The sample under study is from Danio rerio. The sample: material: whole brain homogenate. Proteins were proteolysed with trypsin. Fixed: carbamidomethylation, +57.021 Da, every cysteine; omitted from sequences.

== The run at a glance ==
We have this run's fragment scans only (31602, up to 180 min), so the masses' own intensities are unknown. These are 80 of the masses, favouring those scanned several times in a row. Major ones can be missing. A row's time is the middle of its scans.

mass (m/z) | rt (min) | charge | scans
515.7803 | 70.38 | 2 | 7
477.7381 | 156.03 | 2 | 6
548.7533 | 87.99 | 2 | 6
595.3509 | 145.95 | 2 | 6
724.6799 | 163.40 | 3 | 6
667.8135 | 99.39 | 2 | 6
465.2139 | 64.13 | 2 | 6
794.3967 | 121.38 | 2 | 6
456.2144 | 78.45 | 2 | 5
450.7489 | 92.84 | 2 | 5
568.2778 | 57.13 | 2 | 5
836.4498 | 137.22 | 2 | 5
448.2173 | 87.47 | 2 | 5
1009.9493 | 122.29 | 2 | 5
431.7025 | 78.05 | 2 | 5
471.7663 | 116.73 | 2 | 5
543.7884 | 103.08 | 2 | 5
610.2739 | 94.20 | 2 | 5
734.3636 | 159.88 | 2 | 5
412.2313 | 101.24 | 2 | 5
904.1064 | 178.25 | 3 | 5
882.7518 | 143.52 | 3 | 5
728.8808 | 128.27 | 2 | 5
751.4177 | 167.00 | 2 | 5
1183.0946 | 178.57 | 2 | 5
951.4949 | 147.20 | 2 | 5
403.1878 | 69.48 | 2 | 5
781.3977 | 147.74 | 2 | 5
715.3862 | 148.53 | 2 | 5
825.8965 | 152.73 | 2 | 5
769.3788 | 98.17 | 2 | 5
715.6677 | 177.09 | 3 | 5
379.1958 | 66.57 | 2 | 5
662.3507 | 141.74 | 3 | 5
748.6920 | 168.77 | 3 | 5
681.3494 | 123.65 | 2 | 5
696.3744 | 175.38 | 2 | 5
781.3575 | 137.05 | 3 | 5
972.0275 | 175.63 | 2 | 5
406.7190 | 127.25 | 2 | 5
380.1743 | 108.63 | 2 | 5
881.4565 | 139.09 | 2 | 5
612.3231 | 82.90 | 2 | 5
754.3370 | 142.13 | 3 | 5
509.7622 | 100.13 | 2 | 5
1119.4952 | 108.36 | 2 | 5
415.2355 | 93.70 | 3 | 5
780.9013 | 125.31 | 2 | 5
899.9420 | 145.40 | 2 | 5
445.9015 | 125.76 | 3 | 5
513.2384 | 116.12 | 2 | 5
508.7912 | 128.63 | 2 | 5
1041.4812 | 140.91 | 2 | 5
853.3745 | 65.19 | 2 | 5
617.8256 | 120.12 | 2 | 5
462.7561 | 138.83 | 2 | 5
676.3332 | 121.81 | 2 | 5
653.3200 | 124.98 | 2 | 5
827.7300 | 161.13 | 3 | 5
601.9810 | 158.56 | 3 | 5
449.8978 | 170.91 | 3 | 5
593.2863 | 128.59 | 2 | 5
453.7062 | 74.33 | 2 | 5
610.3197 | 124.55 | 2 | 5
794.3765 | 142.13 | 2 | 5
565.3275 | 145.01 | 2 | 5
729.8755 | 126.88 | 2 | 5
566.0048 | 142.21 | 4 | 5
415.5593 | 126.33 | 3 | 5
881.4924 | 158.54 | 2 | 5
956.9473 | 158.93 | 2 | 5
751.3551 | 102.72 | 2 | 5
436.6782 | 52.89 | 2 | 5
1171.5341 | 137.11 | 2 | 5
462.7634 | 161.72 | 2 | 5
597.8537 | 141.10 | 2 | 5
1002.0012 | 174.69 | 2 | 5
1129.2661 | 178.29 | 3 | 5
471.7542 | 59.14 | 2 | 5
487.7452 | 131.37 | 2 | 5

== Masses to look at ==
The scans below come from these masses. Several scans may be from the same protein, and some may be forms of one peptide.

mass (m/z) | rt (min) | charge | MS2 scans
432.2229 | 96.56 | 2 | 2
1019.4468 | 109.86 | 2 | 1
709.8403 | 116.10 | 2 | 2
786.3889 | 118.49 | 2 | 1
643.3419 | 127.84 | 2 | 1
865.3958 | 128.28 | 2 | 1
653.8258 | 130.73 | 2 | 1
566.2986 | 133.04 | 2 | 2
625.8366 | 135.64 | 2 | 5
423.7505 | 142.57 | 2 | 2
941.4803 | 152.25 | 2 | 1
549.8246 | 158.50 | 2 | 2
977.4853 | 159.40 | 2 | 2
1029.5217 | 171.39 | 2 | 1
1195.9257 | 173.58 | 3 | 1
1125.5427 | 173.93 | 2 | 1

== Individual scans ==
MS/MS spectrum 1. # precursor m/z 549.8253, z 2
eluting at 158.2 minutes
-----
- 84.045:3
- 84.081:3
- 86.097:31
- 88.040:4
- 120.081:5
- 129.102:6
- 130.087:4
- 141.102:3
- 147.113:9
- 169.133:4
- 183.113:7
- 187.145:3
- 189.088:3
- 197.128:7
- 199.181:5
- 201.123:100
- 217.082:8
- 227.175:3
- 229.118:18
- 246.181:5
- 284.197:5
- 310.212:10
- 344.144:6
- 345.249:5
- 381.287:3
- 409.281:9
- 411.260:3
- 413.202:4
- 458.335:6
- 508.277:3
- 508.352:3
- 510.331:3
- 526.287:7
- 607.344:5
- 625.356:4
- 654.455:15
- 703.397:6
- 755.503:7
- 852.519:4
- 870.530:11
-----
Proposed sequence: DLDTPVLVVK (prob. 99%)
From: Villin-1 (vil1, F1QVU3)
Matched peaks:
ion	m/z
y(1)+	147.113
y(2)+	246.181
y(3)+	345.249
y(4)+	458.335
y(6)+	654.455
y(7)+	755.503
y(8)+	870.530
b(2)+	229.118
b(3)+	344.144
y(1)-H2O+	129.102
y(1)-NH3+	130.087
y(8)-H2O+	852.519
a(1)+	88.040
a(2)+	201.123
internal PV-CO	169.133
internal DT-CO	189.088
internal PV	197.128
internal DT	217.082
internal PVL	310.212
internal PVLV	409.281
internal TPVL	411.260
internal DTPV	413.202
internal PVLVV	508.352
immonium K-NH3	84.081
immonium L/I	86.097

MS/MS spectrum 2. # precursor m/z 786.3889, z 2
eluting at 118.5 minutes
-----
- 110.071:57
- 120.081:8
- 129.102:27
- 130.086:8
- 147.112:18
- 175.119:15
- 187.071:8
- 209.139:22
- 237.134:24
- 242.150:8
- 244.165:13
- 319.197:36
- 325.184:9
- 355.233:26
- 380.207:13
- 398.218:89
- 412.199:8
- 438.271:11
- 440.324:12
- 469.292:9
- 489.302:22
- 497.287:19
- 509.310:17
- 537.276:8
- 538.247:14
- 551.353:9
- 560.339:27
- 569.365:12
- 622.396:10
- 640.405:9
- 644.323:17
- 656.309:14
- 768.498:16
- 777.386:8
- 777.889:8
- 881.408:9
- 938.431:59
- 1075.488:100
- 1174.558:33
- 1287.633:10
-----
Proposed sequence: LFHVHGTNEFNTR (prob. 99%)
From: Villin-1 (vil1, F1QVU3)
Matched peaks:
ion	m/z
y(1)+	175.119
y(4)+	537.276
y(7)+	881.408
y(8)+	938.431
y(9)+	1075.488
y(9)++	538.247
y(10)+	1174.558
y(11)++	656.309
b(3)+	398.218
b(4)+	497.287
b(3)-H2O+	380.207
a(4)+	469.292
precursor-H2O++	777.386
internal HV-CO	209.139
internal HV	237.134
immonium H	110.071
immonium F	120.081
precursor-H2O++ 13C	777.889

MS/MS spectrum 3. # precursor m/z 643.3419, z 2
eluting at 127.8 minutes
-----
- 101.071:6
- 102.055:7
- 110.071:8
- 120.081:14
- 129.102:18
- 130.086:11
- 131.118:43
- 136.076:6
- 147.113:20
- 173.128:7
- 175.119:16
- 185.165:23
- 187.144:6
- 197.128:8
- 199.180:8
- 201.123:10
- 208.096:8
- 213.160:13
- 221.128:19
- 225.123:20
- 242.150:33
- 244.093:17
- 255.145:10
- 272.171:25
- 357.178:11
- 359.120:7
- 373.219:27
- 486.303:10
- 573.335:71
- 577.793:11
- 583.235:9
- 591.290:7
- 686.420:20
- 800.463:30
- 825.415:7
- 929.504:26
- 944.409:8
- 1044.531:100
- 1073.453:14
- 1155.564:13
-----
Proposed sequence: LQDENISITPR (prob. 99%)
From: Villin-1 (vil1, F1QVU3)
Matched peaks:
ion	m/z
y(1)+	175.119
y(2)+	272.171
y(3)+	373.219
y(4)+	486.303
y(5)+	573.335
y(6)+	686.420
y(7)+	800.463
y(8)+	929.504
y(9)+	1044.531
b(2)+	242.150
b(3)+	357.178
y(2)-NH3+	255.145
y(10)-NH3+	1155.564
y(10)-H2O++	577.793
b(2)-NH3+	225.123
b(5)-NH3+	583.235
internal IS-CO	173.128
internal IS	201.123
internal QD	244.093
internal DEN	359.120
immonium Q	101.071
immonium E	102.055

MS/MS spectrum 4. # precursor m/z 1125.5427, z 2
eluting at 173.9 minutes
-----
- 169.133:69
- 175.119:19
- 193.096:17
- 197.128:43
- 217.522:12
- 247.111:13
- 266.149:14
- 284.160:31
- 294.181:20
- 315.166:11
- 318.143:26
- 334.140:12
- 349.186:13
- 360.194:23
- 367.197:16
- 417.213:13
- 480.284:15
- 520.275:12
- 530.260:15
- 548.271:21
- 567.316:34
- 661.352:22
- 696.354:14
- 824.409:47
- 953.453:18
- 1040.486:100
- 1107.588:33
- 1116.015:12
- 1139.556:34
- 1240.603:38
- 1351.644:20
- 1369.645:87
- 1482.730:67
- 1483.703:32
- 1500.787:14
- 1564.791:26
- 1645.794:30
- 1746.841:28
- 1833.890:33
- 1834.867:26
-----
Proposed sequence: GYPVSTYIETVSEGAESSVFK (prob. 99%)
From: Villin-1 (vil1, F1QVU3)
Matched peaks:
ion	m/z
y(2)+	294.181
y(4)+	480.284
y(5)+	567.316
y(6)+	696.354
y(8)+	824.409
y(9)+	953.453
y(10)+	1040.486
y(11)+	1139.556
y(12)+	1240.603
y(13)+	1369.645
y(14)+	1482.730
y(15)+	1645.794
y(16)+	1746.841
y(17)+	1833.890
b(3)+	318.143
b(4)+	417.213
b(14)+	1483.703
y(13)-H2O+	1351.644
a(2)+	193.096
internal PV-CO	169.133
internal PV	197.128
internal PVS-H2O	266.149
internal PVS	284.160
internal YPV	360.194
internal PVSTY	548.271
internal PVSTYI	661.352

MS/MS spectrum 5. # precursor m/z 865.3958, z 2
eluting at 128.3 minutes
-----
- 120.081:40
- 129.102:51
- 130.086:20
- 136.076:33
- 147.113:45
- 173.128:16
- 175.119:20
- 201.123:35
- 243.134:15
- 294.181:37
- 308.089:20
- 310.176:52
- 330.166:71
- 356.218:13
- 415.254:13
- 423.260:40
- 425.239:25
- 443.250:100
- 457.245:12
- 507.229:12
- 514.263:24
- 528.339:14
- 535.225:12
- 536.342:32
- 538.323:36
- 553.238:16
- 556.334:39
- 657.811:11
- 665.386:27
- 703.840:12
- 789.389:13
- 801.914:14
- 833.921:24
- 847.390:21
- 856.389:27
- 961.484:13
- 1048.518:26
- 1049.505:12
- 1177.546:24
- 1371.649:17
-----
Proposed sequence: ETQGHESATFQGYFK (prob. 99%)
From: Villin-1 (vil1, F1QVU3)
Matched peaks:
ion	m/z
y(1)+	147.113
y(2)+	294.181
y(3)+	457.245
y(4)+	514.263
y(6)+	789.389
y(8)+	961.484
y(9)+	1048.518
y(10)+	1177.546
y(11)++	657.811
y(12)+	1371.649
b(5)+	553.238
y(1)-H2O+	129.102
y(1)-NH3+	130.086
b(5)-H2O+	535.225
precursor-H2O++	856.389
immonium F	120.081
immonium Y	136.076

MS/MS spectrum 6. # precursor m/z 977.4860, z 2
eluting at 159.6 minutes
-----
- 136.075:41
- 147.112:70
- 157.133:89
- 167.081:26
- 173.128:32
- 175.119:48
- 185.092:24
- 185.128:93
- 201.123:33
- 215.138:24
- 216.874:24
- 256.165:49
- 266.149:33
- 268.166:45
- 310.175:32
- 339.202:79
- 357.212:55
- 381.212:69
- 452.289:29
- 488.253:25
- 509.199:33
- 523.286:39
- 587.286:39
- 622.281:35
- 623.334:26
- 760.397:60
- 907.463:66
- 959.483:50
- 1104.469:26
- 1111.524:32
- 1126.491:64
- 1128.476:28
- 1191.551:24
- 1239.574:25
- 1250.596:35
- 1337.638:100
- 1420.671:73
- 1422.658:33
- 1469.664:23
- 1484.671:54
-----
Proposed sequence: AIATLM(+15.99)SDEVFHEIAYK (prob. 99%)
From: Solute carrier family 4 member 4a isoform X1 (slc4a4a, A0AC58JKC2)
Matched peaks:
ion	m/z
y(1)+	147.112
y(2)+	310.175
y(3)+	381.212
y(5)+	623.334
y(6)+	760.397
y(7)+	907.463
y(10)+	1250.596
y(11)+	1337.638
y(12)+	1484.671
b(2)+	185.128
b(3)+	256.165
b(4)+	357.212
y(12)-CH4SO+	1420.671
b(4)-H2O+	339.202
b(5)-H2O+	452.289
a(2)+	157.133
internal TL	215.138
immonium Y	136.075

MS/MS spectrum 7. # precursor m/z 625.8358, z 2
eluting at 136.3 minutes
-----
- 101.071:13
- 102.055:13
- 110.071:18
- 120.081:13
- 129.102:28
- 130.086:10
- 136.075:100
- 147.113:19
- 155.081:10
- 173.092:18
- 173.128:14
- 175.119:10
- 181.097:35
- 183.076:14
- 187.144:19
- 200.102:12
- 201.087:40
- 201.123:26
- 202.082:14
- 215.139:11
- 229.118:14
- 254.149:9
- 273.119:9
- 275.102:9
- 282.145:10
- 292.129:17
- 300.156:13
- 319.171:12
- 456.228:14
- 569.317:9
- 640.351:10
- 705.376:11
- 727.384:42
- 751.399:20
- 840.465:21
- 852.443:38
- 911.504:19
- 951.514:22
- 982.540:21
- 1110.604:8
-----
Proposed sequence: EAVVTAQEYLK (prob. 99%)
From: Villin-1 (vil1, F1QVU3)
Matched peaks:
ion	m/z
y(1)+	147.113
y(6)+	751.399
y(7)+	852.443
y(8)+	951.514
b(2)+	201.087
b(3)+	300.156
y(1)-H2O+	129.102
y(1)-NH3+	130.086
b(2)-H2O+	183.076
b(3)-H2O+	282.145
a(1)+	102.055
a(2)+	173.092
internal VT-CO	173.128
internal AQ	200.102
internal VT	201.123
immonium Q	101.071
immonium Y	136.075
Likely interfering peptide: YQSNAEAQAAISALHGSR, charge 3, m/z 625.31; its peaks: y(1)+ 175.119, b(2)+ 292.129, y(3)+ 319.171, y(4)+ 456.228, y(5)+ 569.317, y(6)+ 640.351, y(7)+ 727.384, y(8)+ 840.465, y(9)+ 911.504, y(10)+ 982.540, y(11)+ 1110.604

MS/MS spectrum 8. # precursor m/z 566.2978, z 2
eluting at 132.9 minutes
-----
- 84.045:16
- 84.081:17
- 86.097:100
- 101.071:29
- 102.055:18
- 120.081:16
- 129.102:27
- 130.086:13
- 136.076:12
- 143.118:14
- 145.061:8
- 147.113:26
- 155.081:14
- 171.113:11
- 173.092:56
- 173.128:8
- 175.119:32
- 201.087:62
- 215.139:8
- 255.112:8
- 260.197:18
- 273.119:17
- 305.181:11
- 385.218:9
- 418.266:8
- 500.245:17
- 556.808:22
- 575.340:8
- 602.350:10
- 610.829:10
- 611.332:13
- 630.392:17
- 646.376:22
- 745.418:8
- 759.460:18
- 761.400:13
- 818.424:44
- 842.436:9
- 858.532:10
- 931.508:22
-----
Proposed sequence: AELGDATDVIK (prob. 99%)
From: Villin-1 (vil1, F1QVU3)
Matched peaks:
ion	m/z
y(1)+	147.113
y(2)+	260.197
y(5)+	575.340
y(6)+	646.376
y(7)+	761.400
y(8)+	818.424
y(9)+	931.508
b(2)+	201.087
y(1)-H2O+	129.102
y(1)-NH3+	130.086
a(2)+	173.092
internal LG-CO	143.118
internal LG	171.113
immonium E-H2O	84.045
immonium K-NH3	84.081
immonium L/I	86.097
immonium E	102.055
Likely interfering peptide: RLDDLASAIR, charge 2, m/z 565.32; its peaks: y(1)+ 175.119, b(3)+ 385.218, b(4)+ 500.245, y(6)+ 630.392, y(7)+ 745.418, b(8)+ 842.436

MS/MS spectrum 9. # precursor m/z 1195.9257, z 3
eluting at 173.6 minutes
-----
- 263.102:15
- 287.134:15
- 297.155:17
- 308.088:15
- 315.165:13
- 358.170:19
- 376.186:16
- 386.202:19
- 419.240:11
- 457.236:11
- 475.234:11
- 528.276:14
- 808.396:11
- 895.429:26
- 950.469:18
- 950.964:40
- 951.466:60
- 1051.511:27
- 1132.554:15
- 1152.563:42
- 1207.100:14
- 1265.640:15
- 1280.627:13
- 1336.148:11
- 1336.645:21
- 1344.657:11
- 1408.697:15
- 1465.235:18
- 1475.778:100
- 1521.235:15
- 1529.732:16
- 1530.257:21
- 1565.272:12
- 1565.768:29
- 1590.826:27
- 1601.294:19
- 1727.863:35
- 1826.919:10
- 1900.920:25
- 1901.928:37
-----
Proposed sequence: VSQAAAELQQFCIQNAVHDPLLTGVSSSTNPFR (prob. 99%)
From: Guanine nucleotide-binding protein subunit gamma (gng5, Q6TH03)
Matched peaks:
ion	m/z
y(3)+	419.240
y(7)+	808.396
y(8)+	895.429
y(10)+	1051.511
y(11)+	1152.563
y(12)+	1265.640
y(14)+	1475.778
y(15)+	1590.826
y(16)+	1727.863
y(17)+	1826.919
y(22)++	1207.100
y(23)++	1280.627
y(24)++	1344.657
y(25)++	1408.697
y(26)++	1465.235
y(27)++	1529.732
y(28)++	1565.272
b(3)+	315.165
b(4)+	386.202
b(5)+	457.236
b(6)+	528.276
y(24)-NH3++	1336.148
y(27)-NH3++	1521.235
b(3)-H2O+	297.155
internal SQA	287.134
internal SQAA	358.170
y(24)-NH3++ 13C	1336.645
y(28)++ 13C	1565.768

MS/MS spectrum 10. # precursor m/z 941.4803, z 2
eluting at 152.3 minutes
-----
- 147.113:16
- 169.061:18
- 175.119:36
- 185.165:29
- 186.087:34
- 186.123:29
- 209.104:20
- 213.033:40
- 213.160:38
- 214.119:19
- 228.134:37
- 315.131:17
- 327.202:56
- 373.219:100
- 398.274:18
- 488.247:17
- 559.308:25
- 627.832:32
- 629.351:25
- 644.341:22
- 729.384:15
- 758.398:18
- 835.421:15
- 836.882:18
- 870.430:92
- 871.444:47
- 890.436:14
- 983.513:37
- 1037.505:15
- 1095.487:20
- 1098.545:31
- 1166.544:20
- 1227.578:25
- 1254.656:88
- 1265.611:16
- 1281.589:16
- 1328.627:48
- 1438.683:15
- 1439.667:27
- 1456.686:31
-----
Proposed sequence: LVNVQTEDLPEGVDPTR (prob. 99%)
From: Villin-1 (vil1, F1QVU3)
Matched peaks:
ion	m/z
y(1)+	175.119
y(3)+	373.219
y(4)+	488.247
y(6)+	644.341
y(8)+	870.430
y(9)+	983.513
y(10)+	1098.545
y(11)+	1227.578
y(12)+	1328.627
y(13)+	1456.686
b(2)+	213.160
b(3)+	327.202
y(13)-H2O+	1438.683
y(13)-NH3+	1439.667
a(2)+	185.165
internal VN-CO	186.123
internal VN	214.119
internal VQ	228.134

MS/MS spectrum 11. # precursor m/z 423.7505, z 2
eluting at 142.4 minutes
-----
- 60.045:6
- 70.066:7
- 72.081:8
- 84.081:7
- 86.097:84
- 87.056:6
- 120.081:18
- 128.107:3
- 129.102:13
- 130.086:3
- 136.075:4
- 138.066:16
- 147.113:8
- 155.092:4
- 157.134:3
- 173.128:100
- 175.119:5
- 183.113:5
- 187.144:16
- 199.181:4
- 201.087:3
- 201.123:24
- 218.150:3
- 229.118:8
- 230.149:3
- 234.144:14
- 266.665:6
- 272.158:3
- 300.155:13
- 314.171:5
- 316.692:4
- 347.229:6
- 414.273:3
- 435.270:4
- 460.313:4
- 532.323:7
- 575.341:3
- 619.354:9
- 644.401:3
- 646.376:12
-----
Proposed sequence: SLADIISK (prob. 99%)
From: Villin-1 (vil1, F1QVU3)
Matched peaks:
ion	m/z
y(1)+	147.113
y(2)+	234.144
y(3)+	347.229
y(4)+	460.313
y(5)+	575.341
y(6)+	646.376
b(2)+	201.123
b(3)+	272.158
y(1)-H2O+	129.102
y(1)-NH3+	130.086
b(2)-H2O+	183.113
a(1)+	60.045
a(2)+	173.128
internal DI	229.118
internal LAD	300.155
immonium K-NH3	84.081
immonium L/I	86.097

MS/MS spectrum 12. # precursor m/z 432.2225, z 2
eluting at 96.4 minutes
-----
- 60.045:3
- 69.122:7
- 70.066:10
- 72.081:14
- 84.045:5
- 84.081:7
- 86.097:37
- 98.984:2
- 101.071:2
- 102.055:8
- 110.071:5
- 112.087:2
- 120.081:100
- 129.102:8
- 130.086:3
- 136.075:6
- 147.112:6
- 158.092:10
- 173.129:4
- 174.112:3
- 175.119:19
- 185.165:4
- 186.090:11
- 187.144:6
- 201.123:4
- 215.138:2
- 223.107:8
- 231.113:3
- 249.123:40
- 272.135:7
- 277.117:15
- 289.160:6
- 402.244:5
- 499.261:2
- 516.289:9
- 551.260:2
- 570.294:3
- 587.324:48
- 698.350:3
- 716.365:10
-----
Proposed sequence: FEANINR (prob. 99%)
From: Guanine nucleotide-binding protein subunit gamma (gng5, Q6TH03)
Matched peaks:
ion	m/z
y(1)+	175.119
y(2)+	289.160
y(3)+	402.244
y(4)+	516.289
y(5)+	587.324
y(6)+	716.365
b(2)+	277.117
y(1)-NH3+	158.092
y(2)-NH3+	272.135
y(4)-NH3+	499.261
y(5)-NH3+	570.294
y(6)-H2O+	698.350
a(2)+	249.123
immonium E-H2O	84.045
immonium L/I	86.097
immonium E	102.055
immonium R-NH3	112.087
immonium F	120.081

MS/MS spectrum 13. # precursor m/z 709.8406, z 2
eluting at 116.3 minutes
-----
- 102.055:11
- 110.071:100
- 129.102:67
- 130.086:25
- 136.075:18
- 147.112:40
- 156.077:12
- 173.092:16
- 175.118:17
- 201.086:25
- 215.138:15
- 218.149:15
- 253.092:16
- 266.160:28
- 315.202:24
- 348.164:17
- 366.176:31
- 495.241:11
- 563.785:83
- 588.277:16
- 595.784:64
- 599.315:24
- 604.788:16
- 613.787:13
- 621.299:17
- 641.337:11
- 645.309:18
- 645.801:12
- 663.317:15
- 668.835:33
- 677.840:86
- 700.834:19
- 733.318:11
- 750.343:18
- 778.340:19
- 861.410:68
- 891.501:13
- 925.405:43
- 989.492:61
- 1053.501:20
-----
Proposed sequence: VENM(+15.99)ELVPCPSK (prob. 90%)
From: Villin-1 (vil1, F1QVU3)
Matched peaks:
ion	m/z
y(1)+	147.112
y(5)+	588.277
y(10)++	595.784
y(1)-H2O+	129.102
y(1)-NH3+	130.086
y(10)-CH4SO++	563.785
precursor-CH4SO++	677.840
precursor-H2O++	700.834
immonium E	102.055

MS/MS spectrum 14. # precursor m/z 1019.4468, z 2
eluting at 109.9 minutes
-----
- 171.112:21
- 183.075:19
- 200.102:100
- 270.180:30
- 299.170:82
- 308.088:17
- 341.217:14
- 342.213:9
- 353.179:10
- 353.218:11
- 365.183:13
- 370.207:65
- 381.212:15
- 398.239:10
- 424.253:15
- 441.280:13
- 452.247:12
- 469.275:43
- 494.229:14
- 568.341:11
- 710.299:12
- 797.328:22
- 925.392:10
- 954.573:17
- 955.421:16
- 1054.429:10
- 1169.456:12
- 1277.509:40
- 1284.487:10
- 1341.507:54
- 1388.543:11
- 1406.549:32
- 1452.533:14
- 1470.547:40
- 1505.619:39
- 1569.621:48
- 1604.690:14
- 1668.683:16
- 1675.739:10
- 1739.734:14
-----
Proposed sequence: AQVAVVEGDDEQSSEEAM(+15.99)K (prob. 99%)
From: Villin-1 (vil1, F1QVU3)
Matched peaks:
ion	m/z
y(3)+	365.183
y(4)+	494.229
y(6)+	710.299
y(7)+	797.328
y(8)+	925.392
y(9)+	1054.429
y(10)+	1169.456
y(11)+	1284.487
y(12)+	1341.507
y(13)+	1470.547
y(14)+	1569.621
y(15)+	1668.683
y(16)+	1739.734
b(2)+	200.102
b(3)+	299.170
b(4)+	370.207
b(5)+	469.275
b(6)+	568.341
y(12)-CH4SO+	1277.509
y(13)-CH4SO+	1406.549
y(13)-H2O+	1452.533
y(14)-CH4SO+	1505.619
y(15)-CH4SO+	1604.690
b(2)-NH3+	183.075
b(4)-NH3+	353.179
b(5)-NH3+	452.247
a(4)+	342.213
a(5)+	441.280
internal VA	171.112
internal VAV	270.180
internal QVAV	398.239

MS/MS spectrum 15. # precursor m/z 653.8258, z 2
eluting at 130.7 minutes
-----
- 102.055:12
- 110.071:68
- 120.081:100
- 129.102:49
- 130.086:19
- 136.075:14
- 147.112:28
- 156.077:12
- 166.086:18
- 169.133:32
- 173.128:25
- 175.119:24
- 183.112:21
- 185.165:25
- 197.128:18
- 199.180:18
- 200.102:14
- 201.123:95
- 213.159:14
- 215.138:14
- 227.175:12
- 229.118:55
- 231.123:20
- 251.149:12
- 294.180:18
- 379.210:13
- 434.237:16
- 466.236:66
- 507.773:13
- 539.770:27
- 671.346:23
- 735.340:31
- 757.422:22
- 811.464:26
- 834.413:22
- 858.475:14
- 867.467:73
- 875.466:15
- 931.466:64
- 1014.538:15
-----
Proposed sequence: EVFPVQM(+15.99)EGVR (prob. 99%)
From: Mitochondrial import receptor subunit TOM40 homolog isoform X1 (tomm40, A0A8M6Z1R1)
Matched peaks:
ion	m/z
y(1)+	175.119
y(6)+	735.340
y(7)+	834.413
y(8)+	931.466
y(8)++	466.236
y(9)++	539.770
b(2)+	229.118
y(6)-CH4SO+	671.346
y(8)-CH4SO+	867.467
y(8)-CH4SO++	434.237
y(9)-CH4SO+	1014.538
y(9)-CH4SO++	507.773
a(1)+	102.055
a(2)+	201.123
internal PV-CO	169.133
internal PV	197.128
immonium F	120.081

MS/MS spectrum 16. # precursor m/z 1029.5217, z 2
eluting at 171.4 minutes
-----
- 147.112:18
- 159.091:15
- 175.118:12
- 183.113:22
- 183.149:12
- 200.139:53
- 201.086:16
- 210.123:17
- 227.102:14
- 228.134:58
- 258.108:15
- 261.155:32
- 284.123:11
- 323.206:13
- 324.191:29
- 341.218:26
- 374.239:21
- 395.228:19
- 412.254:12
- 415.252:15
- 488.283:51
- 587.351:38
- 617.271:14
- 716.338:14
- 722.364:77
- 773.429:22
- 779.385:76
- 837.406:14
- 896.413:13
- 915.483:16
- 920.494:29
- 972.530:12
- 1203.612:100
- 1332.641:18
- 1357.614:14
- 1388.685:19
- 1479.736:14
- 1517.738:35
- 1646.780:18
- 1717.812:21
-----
Proposed sequence: QVIAEGQEPADFWVNLGGK (prob. 99%)
From: Villin-1 (vil1, F1QVU3)
Matched peaks:
ion	m/z
y(1)+	147.112
y(3)+	261.155
y(4)+	374.239
y(5)+	488.283
y(6)+	587.351
y(7)+	773.429
y(8)+	920.494
y(11)+	1203.612
y(14)+	1517.738
y(15)+	1646.780
y(16)+	1717.812
b(2)+	228.134
b(3)+	341.218
b(4)+	412.254
b(2)-H2O+	210.123
b(3)-H2O+	323.206
b(3)-NH3+	324.191
b(4)-NH3+	395.228
b(8)-H2O+	837.406
a(2)+	200.139
internal AE	201.086
internal EP	227.102
internal QE	258.108
internal PAD	284.123
internal PADFW	617.271
internal PADFWV	716.338
immonium W	159.091

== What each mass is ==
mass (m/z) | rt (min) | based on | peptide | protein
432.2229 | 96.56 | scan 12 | FEANINR | gng5
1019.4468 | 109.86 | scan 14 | AQVAVVEGDDEQSSEEAM(+15.99)K | vil1
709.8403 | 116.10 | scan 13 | VENM(+15.99)ELVPCPSK | vil1
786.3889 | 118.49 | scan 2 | LFHVHGTNEFNTR | vil1
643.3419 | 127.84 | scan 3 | LQDENISITPR | vil1
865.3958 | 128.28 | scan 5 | ETQGHESATFQGYFK | vil1
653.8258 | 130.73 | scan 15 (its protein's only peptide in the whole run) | EVFPVQM(+15.99)EGVR | tomm40 (rests on one peptide)
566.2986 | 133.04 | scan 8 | AELGDATDVIK | vil1
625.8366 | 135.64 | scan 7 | EAVVTAQEYLK | vil1
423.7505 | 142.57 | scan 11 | SLADIISK | vil1
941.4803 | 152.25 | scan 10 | LVNVQTEDLPEGVDPTR | vil1
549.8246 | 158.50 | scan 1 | DLDTPVLVVK | vil1
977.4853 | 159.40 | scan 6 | AIATLM(+15.99)SDEVFHEIAYK | slc4a4a
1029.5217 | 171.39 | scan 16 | QVIAEGQEPADFWVNLGGK | vil1
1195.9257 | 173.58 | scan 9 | VSQAAAELQQFCIQNAVHDPLLTGVSSSTNPFR | gng5
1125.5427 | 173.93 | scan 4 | GYPVSTYIETVSEGAESSVFK | vil1

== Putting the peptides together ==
- Scans 1, 2, 3, 4, 5, 7, 8, 10, 11, 13, 14 and 16: 12 peptides of Villin-1 (vil1, F1QVU3). These scans cover residues 25-36, 99-113, 207-225, 325-345, 519-531, 574-581, 585-603, 612-622, 675-685, 692-701, 732-742 and 779-795 of its 834 residues.
- Scans 9 and 12: 2 peptides of Guanine nucleotide-binding protein subunit gamma (gng5, Q6TH03). These scans cover residues 19-25 and 28-60 of its 68 residues.